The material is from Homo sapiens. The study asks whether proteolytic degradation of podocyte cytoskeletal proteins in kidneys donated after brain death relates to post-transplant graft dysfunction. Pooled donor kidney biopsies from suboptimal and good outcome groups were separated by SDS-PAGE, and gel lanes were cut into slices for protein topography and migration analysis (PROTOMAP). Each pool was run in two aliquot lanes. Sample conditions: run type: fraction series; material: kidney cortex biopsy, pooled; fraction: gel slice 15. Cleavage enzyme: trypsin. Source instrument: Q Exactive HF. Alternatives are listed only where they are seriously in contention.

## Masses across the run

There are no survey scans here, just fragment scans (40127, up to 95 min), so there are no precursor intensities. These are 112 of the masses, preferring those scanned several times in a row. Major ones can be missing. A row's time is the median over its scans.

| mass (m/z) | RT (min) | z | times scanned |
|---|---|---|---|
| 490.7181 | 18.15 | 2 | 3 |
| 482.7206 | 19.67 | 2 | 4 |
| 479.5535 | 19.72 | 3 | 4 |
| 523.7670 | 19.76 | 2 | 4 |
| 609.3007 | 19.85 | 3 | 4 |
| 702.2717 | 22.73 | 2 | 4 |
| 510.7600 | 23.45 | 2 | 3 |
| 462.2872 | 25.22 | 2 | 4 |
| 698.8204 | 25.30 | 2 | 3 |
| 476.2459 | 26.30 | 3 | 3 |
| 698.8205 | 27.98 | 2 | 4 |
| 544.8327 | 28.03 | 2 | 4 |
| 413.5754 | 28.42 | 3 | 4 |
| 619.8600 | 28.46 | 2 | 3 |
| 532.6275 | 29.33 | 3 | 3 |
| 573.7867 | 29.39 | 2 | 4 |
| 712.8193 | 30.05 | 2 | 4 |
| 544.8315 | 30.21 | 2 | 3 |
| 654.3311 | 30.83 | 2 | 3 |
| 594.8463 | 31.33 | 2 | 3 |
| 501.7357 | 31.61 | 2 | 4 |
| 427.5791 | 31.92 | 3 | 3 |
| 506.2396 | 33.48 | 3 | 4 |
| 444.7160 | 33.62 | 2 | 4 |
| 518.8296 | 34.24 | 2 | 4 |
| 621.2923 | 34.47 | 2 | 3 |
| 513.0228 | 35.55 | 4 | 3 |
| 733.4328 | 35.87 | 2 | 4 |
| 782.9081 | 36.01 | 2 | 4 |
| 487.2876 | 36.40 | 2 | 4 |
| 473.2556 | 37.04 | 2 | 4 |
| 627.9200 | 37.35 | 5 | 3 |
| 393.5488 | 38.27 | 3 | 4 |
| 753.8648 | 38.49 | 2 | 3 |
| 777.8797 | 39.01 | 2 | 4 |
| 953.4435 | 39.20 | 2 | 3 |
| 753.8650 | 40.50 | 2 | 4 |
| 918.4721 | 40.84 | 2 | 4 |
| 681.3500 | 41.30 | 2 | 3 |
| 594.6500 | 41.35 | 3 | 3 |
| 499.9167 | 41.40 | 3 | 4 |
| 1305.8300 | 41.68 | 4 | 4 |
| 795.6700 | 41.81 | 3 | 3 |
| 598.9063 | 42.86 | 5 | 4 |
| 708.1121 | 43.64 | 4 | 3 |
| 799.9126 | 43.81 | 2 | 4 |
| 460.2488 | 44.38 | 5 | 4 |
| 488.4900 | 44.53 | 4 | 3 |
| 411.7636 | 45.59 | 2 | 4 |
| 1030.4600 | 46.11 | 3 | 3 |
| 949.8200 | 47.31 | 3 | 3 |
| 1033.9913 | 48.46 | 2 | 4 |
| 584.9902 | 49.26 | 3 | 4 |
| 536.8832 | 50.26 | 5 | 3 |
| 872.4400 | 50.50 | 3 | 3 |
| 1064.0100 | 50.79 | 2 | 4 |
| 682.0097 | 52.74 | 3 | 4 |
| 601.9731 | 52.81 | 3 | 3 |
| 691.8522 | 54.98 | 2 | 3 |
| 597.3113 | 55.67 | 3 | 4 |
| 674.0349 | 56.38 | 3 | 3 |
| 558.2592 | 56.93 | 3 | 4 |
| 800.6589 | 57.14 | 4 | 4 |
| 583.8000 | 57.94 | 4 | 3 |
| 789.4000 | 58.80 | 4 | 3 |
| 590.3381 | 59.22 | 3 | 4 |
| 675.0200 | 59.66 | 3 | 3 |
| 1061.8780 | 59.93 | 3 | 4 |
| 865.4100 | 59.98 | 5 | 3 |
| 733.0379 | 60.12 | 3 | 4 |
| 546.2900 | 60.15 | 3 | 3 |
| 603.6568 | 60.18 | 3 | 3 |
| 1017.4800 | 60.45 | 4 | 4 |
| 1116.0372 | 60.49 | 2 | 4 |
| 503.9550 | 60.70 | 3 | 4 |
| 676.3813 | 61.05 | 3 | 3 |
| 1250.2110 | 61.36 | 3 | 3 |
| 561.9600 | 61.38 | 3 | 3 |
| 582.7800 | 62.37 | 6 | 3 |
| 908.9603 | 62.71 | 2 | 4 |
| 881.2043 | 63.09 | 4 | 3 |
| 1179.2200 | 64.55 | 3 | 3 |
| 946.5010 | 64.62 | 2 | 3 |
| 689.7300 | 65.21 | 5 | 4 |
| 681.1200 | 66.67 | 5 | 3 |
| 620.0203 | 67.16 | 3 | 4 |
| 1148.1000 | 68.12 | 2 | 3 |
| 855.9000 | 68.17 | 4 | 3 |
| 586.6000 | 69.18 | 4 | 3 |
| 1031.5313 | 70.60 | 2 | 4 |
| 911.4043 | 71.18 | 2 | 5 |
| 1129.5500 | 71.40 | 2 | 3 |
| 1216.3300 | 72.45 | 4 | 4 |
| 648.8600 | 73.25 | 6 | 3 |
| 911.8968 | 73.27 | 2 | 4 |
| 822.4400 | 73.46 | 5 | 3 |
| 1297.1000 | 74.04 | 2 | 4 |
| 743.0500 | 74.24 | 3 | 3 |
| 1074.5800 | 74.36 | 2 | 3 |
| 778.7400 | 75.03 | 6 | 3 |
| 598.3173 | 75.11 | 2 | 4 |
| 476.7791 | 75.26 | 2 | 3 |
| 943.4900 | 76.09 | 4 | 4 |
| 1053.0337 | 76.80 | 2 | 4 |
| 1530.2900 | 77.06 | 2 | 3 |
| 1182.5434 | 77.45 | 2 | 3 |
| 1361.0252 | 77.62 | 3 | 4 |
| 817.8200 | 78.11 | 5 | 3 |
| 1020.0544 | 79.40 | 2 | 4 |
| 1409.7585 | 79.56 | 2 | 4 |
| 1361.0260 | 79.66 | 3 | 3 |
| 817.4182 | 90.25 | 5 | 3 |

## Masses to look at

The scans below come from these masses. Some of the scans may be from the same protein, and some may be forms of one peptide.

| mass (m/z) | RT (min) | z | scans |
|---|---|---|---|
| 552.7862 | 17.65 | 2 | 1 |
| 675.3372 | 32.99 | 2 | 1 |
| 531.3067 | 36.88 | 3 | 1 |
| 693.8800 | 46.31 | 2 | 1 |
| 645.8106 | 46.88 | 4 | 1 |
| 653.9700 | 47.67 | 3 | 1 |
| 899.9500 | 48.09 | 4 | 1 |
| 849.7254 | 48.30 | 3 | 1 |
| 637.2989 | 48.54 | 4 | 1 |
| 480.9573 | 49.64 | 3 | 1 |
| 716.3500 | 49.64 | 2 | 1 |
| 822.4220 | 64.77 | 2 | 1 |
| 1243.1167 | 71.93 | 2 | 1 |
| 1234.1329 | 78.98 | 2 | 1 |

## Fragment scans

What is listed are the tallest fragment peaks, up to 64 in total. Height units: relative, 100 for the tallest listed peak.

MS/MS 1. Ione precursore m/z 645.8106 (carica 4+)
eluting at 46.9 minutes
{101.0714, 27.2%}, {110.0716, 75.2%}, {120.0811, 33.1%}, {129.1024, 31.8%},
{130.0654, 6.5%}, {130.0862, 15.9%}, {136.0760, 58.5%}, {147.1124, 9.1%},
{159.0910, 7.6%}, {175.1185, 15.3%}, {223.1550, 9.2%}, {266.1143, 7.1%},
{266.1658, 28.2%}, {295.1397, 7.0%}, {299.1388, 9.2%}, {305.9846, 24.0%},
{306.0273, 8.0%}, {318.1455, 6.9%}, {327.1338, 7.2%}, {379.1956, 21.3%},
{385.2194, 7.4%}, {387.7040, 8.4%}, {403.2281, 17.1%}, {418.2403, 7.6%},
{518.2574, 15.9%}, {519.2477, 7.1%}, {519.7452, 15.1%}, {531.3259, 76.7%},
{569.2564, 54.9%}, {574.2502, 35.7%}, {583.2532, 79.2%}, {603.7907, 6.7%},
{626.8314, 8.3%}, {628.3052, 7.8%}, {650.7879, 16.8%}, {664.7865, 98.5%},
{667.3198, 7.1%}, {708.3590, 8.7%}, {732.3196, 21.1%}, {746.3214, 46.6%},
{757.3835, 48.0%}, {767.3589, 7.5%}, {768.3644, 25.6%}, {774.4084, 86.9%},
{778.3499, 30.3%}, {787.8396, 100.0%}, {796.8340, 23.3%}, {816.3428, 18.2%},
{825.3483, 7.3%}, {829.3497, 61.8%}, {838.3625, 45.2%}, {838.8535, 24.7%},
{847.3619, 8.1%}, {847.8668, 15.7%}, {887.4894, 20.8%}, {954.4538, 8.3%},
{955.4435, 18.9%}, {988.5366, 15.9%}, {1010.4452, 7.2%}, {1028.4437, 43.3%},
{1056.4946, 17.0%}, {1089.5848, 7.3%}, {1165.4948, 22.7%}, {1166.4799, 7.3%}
Proposed sequence: (-17.03)-QGPGPSRDYSHYYTTIQDLRDK, very high
Protein: Keratin, type I cytoskeletal 19 (KRT19, P08727) (or a close relative)
Fragment annotation:
101.0714 imm(Q)
110.0716 imm(H)
129.1024 y1-H2O
130.0862 y1-NH3
136.0760 imm(Y)
147.1124 y1
266.1143 b3
266.1658 y4 2+
299.1388 internal-YY-CO
327.1338 internal-YY
379.1956 y6-NH3 2+
385.2194 internal-DLR
387.7040 y6 2+
418.2403 y3
518.2574 y12 3+
531.3259 y4
574.2502 b11-H2O 2+
583.2532 b11 2+
603.7907 y20 4+
626.8314 y10 2+
664.7865 b12 2+
708.3590 y11 2+
746.3214 b13 2+
757.3835 y6-NH3
768.3644 y12-NH3 2+
774.4084 y6
778.3499 b8
787.8396 b14-H2O 2+
796.8340 b14 2+
838.3625 b15-H2O 2+
838.8535 b15-NH3 2+
847.3619 b15 2+
847.8668 b15 2+ isotope
887.4894 y7
988.5366 y8
1010.4452 b10-H2O
1028.4437 b10
1089.5848 y9
1165.4948 b11

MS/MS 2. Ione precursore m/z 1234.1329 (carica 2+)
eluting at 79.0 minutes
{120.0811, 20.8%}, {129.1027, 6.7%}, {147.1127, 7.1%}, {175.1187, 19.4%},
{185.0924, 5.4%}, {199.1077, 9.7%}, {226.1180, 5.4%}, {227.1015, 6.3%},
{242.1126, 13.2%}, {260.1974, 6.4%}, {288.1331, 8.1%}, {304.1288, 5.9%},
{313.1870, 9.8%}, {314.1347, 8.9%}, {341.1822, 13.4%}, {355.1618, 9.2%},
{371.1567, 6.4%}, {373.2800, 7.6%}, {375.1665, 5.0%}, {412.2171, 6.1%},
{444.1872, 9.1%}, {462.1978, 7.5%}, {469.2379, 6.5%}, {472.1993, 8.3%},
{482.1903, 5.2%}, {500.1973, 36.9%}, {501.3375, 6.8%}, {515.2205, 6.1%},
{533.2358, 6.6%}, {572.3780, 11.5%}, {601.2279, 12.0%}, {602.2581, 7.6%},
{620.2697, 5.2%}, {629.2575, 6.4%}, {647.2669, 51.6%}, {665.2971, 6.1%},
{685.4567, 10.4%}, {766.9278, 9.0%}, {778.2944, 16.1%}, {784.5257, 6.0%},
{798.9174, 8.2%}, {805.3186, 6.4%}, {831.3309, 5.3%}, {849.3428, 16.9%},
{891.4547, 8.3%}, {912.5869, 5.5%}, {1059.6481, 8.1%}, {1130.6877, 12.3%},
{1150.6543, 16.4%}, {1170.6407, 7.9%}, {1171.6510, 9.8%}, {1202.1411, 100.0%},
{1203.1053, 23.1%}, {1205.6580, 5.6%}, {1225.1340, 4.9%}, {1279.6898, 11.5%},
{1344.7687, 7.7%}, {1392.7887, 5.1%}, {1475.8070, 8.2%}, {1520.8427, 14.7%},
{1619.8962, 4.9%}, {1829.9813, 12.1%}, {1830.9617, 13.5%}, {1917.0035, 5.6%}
Proposed sequence: ASFSSASPEQMDVAFQVLAQLIK, very high
Protein: Kynurenine/alpha-aminoadipate aminotransferase, mitochondrial (AADAT, Q8N5Z0)
Fragment annotation:
120.0811 imm(F)
129.1027 y1-H2O
147.1127 y1
260.1974 y2
288.1331 b3-H2O
313.1870 internal-LAQ
314.1347 internal-SPE
355.1618 internal-PEQ
373.2800 y3
375.1665 b4-H2O
462.1978 b5-H2O
501.3375 y4
533.2358 b6-H2O
572.3780 y5
601.2279 internal-PEQMD
620.2697 b7-H2O
685.4567 y6
784.5257 y7
912.5869 y8
1059.6481 y9
1130.6877 y10
1225.1340 parent-H2O 2+
1344.7687 y12
1475.8070 y13
1829.9813 y16
1917.0035 y17

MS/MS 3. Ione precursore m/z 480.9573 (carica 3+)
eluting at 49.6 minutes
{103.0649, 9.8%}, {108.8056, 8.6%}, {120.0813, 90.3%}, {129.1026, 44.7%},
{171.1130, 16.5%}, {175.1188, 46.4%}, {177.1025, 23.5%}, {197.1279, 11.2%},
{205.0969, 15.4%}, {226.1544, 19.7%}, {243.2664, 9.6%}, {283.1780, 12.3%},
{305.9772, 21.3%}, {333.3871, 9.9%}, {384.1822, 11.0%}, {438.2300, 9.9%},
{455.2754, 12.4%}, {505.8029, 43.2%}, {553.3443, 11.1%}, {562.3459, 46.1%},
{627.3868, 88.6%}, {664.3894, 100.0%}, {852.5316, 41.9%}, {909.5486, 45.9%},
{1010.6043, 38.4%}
Proposed sequence: IGFLTGPKPLIER, very high
Protein: Kynurenine/alpha-aminoadipate aminotransferase, mitochondrial (AADAT, Q8N5Z0)
Fragment annotation:
120.0813 imm(F)
171.1130 b2
175.1188 y1
177.1025 internal-GF-CO
205.0969 internal-GF
226.1544 internal-PK
283.1780 internal-GPK
455.2754 y8 2+
505.8029 y9 2+
553.3443 y10-H2O 2+
562.3459 y10 2+
627.3868 y5
664.3894 y12 2+
852.5316 y7
909.5486 y8
1010.6043 y9

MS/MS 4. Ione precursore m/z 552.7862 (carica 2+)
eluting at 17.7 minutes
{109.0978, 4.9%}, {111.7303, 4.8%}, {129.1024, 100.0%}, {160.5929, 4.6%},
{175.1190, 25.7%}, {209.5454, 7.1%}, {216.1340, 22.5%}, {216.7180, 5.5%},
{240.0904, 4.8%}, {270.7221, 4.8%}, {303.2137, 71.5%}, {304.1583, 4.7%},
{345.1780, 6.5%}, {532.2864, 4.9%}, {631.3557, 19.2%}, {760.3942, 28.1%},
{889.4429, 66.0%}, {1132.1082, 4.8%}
Proposed sequence: SKEEVNDKR, very high
Protein: Polycomb complex protein BMI-1 (BMI1, P35226)
Fragment annotation:
175.1190 y1
216.1340 b2
303.2137 y2
345.1780 b3
532.2864 y4
631.3557 y5
760.3942 y6
889.4429 y7

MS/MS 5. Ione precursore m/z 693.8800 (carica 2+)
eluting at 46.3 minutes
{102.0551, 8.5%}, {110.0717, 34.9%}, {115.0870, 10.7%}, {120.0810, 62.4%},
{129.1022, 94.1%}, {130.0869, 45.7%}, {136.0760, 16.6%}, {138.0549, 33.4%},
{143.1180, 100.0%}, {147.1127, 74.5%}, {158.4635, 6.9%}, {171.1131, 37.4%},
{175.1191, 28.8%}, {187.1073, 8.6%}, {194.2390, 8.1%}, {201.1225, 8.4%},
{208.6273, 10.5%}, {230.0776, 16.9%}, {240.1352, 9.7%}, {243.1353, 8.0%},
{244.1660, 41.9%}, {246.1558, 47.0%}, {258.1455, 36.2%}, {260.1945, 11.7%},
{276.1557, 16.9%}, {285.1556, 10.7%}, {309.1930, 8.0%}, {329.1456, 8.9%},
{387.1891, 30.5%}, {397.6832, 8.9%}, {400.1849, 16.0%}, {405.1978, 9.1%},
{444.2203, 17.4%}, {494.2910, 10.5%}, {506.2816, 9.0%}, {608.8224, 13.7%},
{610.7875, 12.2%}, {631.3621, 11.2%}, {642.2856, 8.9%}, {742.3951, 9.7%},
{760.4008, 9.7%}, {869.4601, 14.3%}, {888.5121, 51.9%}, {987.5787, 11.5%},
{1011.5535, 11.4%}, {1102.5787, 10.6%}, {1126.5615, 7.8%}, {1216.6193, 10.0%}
Proposed sequence: GINDVKELIEEK, very high
Protein: Kynurenine/alpha-aminoadipate aminotransferase, mitochondrial (AADAT, Q8N5Z0)
Fragment annotation:
102.0551 imm(E)
129.1022 y1-H2O
130.0869 y1-NH3
143.1180 a2
147.1127 y1
171.1131 b2
230.0776 internal-ND
243.1353 internal-EL
258.1455 y2-H2O
276.1557 y2
285.1556 b3
329.1456 internal-NDV
387.1891 y3-H2O
400.1849 b4
405.1978 y3
494.2910 y8 2+
608.8224 y10 2+
631.3621 y5
742.3951 y6-H2O
760.4008 y6
869.4601 b8
888.5121 y7
987.5787 y8
1102.5787 y9
1216.6193 y10

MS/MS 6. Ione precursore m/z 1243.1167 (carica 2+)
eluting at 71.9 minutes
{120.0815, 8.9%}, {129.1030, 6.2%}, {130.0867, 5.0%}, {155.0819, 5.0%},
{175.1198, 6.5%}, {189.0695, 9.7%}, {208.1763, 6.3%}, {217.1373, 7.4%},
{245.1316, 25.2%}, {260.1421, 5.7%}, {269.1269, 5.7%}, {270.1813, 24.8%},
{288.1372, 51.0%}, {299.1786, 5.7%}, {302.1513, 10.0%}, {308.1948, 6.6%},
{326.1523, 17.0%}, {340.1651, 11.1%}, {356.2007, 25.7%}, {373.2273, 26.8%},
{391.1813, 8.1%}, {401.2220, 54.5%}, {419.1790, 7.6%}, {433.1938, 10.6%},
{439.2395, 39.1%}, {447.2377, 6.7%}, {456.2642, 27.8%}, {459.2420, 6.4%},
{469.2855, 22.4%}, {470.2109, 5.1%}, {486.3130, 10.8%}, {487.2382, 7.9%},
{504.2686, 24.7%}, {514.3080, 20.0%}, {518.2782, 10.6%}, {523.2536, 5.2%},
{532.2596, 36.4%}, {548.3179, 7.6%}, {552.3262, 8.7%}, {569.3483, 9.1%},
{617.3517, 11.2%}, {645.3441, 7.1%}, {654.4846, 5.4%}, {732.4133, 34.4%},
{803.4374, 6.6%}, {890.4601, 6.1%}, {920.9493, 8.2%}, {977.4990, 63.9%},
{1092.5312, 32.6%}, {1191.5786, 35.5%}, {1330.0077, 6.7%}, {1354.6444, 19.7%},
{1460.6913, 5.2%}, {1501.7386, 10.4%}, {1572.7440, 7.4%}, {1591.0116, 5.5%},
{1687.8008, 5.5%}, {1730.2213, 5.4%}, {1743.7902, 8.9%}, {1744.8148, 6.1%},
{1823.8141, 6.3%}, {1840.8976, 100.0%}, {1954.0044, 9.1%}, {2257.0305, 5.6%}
Proposed sequence: MGVLMLPGNAFYVDSSAPSPYLR, very high
Protein: Kynurenine/alpha-aminoadipate aminotransferase, mitochondrial (AADAT, Q8N5Z0)
Fragment annotation:
120.0815 imm(F)
155.0819 internal-PG
175.1198 y1
189.0695 b2
217.1373 internal-LM-CO
245.1316 internal-LM
260.1421 a3
270.1813 internal-GVL
288.1372 b3
373.2273 a4
401.2220 b4
504.2686 a5
532.2596 b5
548.3179 y4
617.3517 y5-H2O
645.3441 b6
732.4133 y6
803.4374 y7
890.4601 y8
920.9493 y17 2+
977.4990 y9
1092.5312 y10
1191.5786 y11
1354.6444 y12
1501.7386 y13
1572.7440 y14
1840.8976 y17
1954.0044 y18

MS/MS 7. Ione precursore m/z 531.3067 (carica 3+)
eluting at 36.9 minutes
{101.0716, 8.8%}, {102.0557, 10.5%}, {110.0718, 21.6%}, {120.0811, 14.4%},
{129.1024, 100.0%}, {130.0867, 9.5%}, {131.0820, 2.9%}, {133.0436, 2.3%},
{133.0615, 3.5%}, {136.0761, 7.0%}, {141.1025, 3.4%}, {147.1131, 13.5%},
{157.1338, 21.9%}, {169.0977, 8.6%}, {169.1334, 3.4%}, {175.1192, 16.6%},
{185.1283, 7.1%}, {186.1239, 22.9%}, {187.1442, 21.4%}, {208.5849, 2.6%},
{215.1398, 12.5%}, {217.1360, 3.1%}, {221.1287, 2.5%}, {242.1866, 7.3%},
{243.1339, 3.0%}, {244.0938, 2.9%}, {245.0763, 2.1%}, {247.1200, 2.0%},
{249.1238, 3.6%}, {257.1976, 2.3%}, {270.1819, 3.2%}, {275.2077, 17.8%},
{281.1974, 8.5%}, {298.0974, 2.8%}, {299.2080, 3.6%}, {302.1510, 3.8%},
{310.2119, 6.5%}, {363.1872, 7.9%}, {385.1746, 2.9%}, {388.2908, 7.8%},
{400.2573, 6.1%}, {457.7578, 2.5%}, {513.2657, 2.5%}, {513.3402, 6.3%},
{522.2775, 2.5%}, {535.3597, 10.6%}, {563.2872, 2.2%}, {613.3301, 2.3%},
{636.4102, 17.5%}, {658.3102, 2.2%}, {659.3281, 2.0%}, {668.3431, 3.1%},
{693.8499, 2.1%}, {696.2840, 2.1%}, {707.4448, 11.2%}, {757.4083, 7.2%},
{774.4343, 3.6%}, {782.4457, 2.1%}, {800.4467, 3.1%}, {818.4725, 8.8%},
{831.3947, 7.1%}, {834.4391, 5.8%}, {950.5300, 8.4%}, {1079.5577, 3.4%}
Proposed sequence: GKLTLEDQATFIKK, very high
Protein: Dystroglycan 1 (DAG1, Q14118)
Fragment annotation:
101.0716 imm(Q)
102.0557 imm(E)
120.0811 imm(F)
129.1024 y1-H2O
130.0867 y1-NH3
141.1025 b3-H2O 2+
147.1131 y1
169.0977 b2-NH3
186.1239 b2
257.1976 y2-H2O
275.2077 y2
281.1974 b3-H2O
299.2080 b3
388.2908 y3
400.2573 b4
513.3402 b5
535.3597 y4
636.4102 y5
707.4448 y6
757.4083 b7
818.4725 y7-NH3
950.5300 y8

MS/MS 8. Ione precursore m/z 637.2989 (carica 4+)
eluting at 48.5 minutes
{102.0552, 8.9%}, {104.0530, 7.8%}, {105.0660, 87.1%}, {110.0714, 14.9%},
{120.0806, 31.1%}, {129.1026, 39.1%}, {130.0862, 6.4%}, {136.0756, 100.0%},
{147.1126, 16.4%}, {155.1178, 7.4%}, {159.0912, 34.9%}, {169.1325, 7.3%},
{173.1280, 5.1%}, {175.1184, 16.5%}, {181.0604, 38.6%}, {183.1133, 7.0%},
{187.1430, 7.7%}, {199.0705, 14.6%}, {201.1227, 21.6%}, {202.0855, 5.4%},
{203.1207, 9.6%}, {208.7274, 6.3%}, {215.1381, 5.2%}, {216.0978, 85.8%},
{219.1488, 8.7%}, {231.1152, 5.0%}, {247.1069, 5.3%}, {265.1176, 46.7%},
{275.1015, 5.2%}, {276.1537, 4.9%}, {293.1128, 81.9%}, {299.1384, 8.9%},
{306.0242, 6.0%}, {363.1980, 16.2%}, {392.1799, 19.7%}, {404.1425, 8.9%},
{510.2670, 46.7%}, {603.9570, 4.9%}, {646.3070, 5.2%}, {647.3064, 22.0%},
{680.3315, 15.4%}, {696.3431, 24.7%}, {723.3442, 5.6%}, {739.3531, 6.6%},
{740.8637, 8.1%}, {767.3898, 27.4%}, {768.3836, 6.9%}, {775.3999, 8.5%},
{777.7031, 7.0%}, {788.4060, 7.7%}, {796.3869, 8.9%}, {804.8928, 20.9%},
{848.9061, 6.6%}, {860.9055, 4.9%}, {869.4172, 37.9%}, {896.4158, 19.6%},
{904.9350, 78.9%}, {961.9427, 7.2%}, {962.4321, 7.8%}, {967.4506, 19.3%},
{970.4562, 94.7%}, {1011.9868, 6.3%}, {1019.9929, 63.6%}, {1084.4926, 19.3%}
Proposed sequence: SQYEVMAEQNRKDAEAWFTSR, very high
Protein: Keratin, type I cytoskeletal 19 (KRT19, P08727) (or a close relative)
Fragment annotation:
102.0552 imm(E)
104.0530 imm(M)
120.0806 imm(F)
136.0756 imm(Y)
159.0912 imm(W)
175.1184 y1
199.0705 b2-NH3
203.1207 internal-VM-CO
216.0978 b2
231.1152 internal-VM
265.1176 internal-YE-CO
275.1015 internal-YE-H2O
293.1128 internal-YE
363.1980 y3
392.1799 internal-YEV
510.2670 y4
647.3064 y16 3+
680.3315 y17 3+
696.3431 y5
723.3442 y18 3+
740.8637 y12 2+
767.3898 y6
777.7031 y19 3+
796.3869 y13-NH3 2+
804.8928 y13 2+
860.9055 y14-NH3 2+
869.4172 y14 2+
896.4158 y7
904.9350 y15 2+
961.9427 y16-NH3 2+
967.4506 y8
970.4562 y16 2+
1019.9929 y17 2+
1084.4926 y18 2+

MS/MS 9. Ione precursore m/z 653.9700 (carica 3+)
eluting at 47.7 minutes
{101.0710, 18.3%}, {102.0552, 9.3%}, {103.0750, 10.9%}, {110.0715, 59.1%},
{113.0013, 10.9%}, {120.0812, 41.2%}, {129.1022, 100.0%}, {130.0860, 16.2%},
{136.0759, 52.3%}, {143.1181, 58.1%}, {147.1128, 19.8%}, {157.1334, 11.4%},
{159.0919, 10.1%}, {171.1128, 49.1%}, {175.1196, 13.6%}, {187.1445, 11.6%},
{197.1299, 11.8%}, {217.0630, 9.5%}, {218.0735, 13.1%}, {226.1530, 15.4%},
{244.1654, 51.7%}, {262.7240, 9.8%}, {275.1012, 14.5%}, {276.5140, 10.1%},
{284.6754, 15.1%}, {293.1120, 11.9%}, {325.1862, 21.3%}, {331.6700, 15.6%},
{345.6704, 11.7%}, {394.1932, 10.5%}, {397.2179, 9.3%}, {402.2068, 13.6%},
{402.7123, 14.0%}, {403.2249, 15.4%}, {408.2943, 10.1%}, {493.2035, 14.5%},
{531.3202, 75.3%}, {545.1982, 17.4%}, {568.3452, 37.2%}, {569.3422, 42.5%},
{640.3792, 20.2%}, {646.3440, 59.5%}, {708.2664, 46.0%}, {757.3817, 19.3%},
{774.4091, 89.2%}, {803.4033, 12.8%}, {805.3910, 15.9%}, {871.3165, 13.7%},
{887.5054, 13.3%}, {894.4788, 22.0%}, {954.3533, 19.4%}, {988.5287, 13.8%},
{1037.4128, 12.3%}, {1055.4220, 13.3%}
Proposed sequence: (+42.01)-DYSHYYTTIQDLRDK, low
Protein: Keratin, type I cytoskeletal 19 (KRT19, P08727) (or a close relative), if the peptide is right
Fragment annotation:
101.0710 imm(Q)
110.0715 imm(H)
129.1022 y1-H2O
130.0860 y1-NH3
136.0759 imm(Y)
147.1128 y1
293.1120 a2
531.3202 y4
545.1982 b4
646.3440 y5
708.2664 b5
757.3817 y6-NH3
774.4091 y6
871.3165 b6
887.5054 y7
954.3533 b7-H2O
988.5287 y8
1055.4220 b8-H2O

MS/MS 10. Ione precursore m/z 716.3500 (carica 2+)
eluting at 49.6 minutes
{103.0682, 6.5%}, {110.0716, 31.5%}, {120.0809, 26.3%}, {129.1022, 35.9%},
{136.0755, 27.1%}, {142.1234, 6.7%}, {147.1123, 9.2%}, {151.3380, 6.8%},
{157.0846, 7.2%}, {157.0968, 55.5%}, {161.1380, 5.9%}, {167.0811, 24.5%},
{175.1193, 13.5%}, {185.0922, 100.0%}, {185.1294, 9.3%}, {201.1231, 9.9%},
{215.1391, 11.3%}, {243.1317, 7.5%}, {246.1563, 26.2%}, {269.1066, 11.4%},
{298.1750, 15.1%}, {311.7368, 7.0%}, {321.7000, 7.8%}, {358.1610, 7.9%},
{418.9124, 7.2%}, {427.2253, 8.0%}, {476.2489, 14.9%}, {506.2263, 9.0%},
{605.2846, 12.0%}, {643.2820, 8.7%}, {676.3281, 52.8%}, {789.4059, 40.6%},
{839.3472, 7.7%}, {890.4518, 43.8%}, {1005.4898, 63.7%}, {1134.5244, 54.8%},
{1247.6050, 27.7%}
Proposed sequence: (+42.01)-AALEDTLAETEAR, high
Protein: Keratin, type I cytoskeletal 19 (KRT19, P08727) (or a close relative)
Fragment annotation:
157.0968 a2
167.0811 b2-H2O
175.1193 y1
185.0922 b2
185.1294 internal-AL
215.1391 internal-TL
243.1317 internal-LE
246.1563 y2
298.1750 b3
358.1610 internal-LED
427.2253 b4
476.2489 y4
605.2846 y5
643.2820 b6
676.3281 y6
789.4059 y7
890.4518 y8
1005.4898 y9
1134.5244 y10
1247.6050 y11

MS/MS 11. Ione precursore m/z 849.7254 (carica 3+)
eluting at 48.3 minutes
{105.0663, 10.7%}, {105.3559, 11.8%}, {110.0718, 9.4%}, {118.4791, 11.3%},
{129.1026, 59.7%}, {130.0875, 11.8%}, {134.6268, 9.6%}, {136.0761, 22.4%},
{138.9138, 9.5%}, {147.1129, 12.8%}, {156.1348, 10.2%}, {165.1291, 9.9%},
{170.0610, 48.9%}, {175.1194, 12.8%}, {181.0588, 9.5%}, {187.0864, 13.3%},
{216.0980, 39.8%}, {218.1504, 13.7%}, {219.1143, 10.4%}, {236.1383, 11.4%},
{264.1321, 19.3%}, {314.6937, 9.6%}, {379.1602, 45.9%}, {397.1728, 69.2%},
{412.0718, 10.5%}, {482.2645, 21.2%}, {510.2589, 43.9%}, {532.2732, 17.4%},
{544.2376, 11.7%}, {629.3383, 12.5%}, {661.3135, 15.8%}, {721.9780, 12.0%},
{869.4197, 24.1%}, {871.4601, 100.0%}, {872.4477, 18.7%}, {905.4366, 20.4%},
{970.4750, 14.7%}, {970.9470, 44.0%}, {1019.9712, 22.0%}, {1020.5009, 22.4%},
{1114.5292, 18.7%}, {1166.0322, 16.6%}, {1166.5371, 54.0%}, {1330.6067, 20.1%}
Relative to scan 8, this peptide measures about 0.99 Da heavier. Recurring here: that scan's b2, y1 and y4. Moved by the same mass, divided by the ion's charge: that scan's y15 2+ to 905.4366, y16 2+ to 970.9470, y17 2+ to 1020.5009.
Proposed sequence: SQYEVMAEQN(+0.98)RKDAEAWFTSR, low; SQYEVMAEQ(+0.98)NRKDAEAWFTSR, very low
Protein: Keratin, type I cytoskeletal 19 (KRT19, P08727) (or a close relative), if the peptide is right
Fragment annotation, taking the likeliest candidate:
136.0761 imm(Y)
175.1194 y1
216.0980 b2
379.1602 b3
510.2589 y4
905.4366 y15 2+
970.9470 y16 2+
1020.5009 y17 2+
1166.5371 y19 2+

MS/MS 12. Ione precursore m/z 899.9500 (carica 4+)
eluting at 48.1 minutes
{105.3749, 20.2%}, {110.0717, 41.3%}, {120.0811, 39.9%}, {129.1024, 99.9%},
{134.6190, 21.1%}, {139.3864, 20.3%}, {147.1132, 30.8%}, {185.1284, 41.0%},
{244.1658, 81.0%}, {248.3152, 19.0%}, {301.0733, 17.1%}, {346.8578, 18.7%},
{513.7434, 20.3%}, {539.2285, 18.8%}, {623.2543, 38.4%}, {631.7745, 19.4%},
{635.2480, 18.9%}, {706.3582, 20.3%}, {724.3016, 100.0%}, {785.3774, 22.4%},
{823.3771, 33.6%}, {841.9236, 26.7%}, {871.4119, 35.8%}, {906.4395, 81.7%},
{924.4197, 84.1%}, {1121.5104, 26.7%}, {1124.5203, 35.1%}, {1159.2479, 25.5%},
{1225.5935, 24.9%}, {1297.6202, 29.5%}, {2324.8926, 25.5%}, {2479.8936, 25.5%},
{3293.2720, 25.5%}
Proposed sequence: IAEDDGKPRPAFSNALEPDFKATSITVTGSGSC(+57.02)R with an M+2 precursor, high
Protein: Dystroglycan 1 (DAG1, Q14118)
Fragment annotation:
120.0811 imm(F)
185.1284 b2
623.2543 y6
724.3016 y7
785.3774 b15 2+
823.3771 y8
841.9236 b16 2+
906.4395 b17 2+
924.4197 y9
1124.5203 y11
1225.5935 y12

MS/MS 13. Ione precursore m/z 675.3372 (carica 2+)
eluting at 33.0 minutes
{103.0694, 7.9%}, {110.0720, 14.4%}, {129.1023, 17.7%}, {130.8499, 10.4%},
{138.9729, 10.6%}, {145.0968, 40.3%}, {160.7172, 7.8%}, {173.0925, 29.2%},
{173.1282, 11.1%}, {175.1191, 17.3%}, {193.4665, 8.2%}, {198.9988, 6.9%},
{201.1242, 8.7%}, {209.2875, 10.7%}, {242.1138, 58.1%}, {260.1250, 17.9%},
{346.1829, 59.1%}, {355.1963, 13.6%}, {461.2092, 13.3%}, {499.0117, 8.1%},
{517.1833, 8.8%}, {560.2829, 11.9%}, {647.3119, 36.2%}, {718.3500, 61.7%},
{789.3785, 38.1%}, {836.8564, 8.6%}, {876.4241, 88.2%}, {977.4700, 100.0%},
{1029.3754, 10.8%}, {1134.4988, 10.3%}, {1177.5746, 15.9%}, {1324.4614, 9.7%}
Proposed sequence: TASLTSAASVDGNR, very high
Protein: Protein NDRG2 (NDRG2, Q9UN36)
Fragment annotation:
145.0968 a2
173.0925 b2
173.1282 internal-SL-CO
175.1191 y1
201.1242 internal-SL
242.1138 b3-H2O
260.1250 b3
346.1829 y3
355.1963 b4-H2O
461.2092 y4
560.2829 y5
647.3119 y6
718.3500 y7
789.3785 y8
876.4241 y9
977.4700 y10
1177.5746 y12

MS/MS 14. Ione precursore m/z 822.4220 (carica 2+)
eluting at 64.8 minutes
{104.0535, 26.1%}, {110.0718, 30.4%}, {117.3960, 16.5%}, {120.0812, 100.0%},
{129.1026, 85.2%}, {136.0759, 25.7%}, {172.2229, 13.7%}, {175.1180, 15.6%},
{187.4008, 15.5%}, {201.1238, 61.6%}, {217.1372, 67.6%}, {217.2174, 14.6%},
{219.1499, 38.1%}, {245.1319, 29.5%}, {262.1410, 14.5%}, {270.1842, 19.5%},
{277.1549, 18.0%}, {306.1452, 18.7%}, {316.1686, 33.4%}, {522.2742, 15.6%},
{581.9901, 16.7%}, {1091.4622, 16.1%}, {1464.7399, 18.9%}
Proposed sequence: unknown

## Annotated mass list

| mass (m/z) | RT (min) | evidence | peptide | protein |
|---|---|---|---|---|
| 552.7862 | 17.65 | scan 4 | SKEEVNDKR | BMI1 |
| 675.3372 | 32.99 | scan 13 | TASLTSAASVDGNR | NDRG2 |
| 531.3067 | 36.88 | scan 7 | GKLTLEDQATFIKK | DAG1 |
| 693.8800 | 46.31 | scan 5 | GINDVKELIEEK | AADAT |
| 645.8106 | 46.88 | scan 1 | (-17.03)-QGPGPSRDYSHYYTTIQDLRDK | KRT19 (or a close relative) |
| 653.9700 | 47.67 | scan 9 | (+42.01)-DYSHYYTTIQDLRDK (only a guess) | KRT19 (or a close relative), if the peptide is right |
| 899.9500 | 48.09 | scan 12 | IAEDDGKPRPAFSNALEPDFKATSITVTGSGSC(+57.02)R with an M+2 precursor | DAG1 |
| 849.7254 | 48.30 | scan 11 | SQYEVMAEQN(+0.98)RKDAEAWFTSR (uncertain) | KRT19 (or a close relative), if the peptide is right |
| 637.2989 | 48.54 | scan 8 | SQYEVMAEQNRKDAEAWFTSR | KRT19 (or a close relative) |
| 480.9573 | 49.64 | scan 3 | IGFLTGPKPLIER | AADAT |
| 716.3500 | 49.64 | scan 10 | (+42.01)-AALEDTLAETEAR | KRT19 (or a close relative) |
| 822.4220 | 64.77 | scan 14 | unknown | - |
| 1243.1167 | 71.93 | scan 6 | MGVLMLPGNAFYVDSSAPSPYLR | AADAT |
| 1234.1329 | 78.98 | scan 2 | ASFSSASPEQMDVAFQVLAQLIK | AADAT |

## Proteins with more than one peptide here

- Scans 1, 8 and 10: 3 peptides of Keratin, type I cytoskeletal 19 (KRT19, P08727). These scans cover residues 119-140, 254-274 and 318-330 of its 400 residues. Scans 9 and 11 may belong here too.
- Scans 2, 3, 5 and 6: 4 peptides of Kynurenine/alpha-aminoadipate aminotransferase, mitochondrial (AADAT, Q8N5Z0). These scans cover residues 271-283, 362-373 and 377-422 of its 425 residues.
- Scans 7 and 12: 2 peptides of Dystroglycan 1 (DAG1, Q14118). These scans cover residues 681-714 and 781-794 of its 895 residues.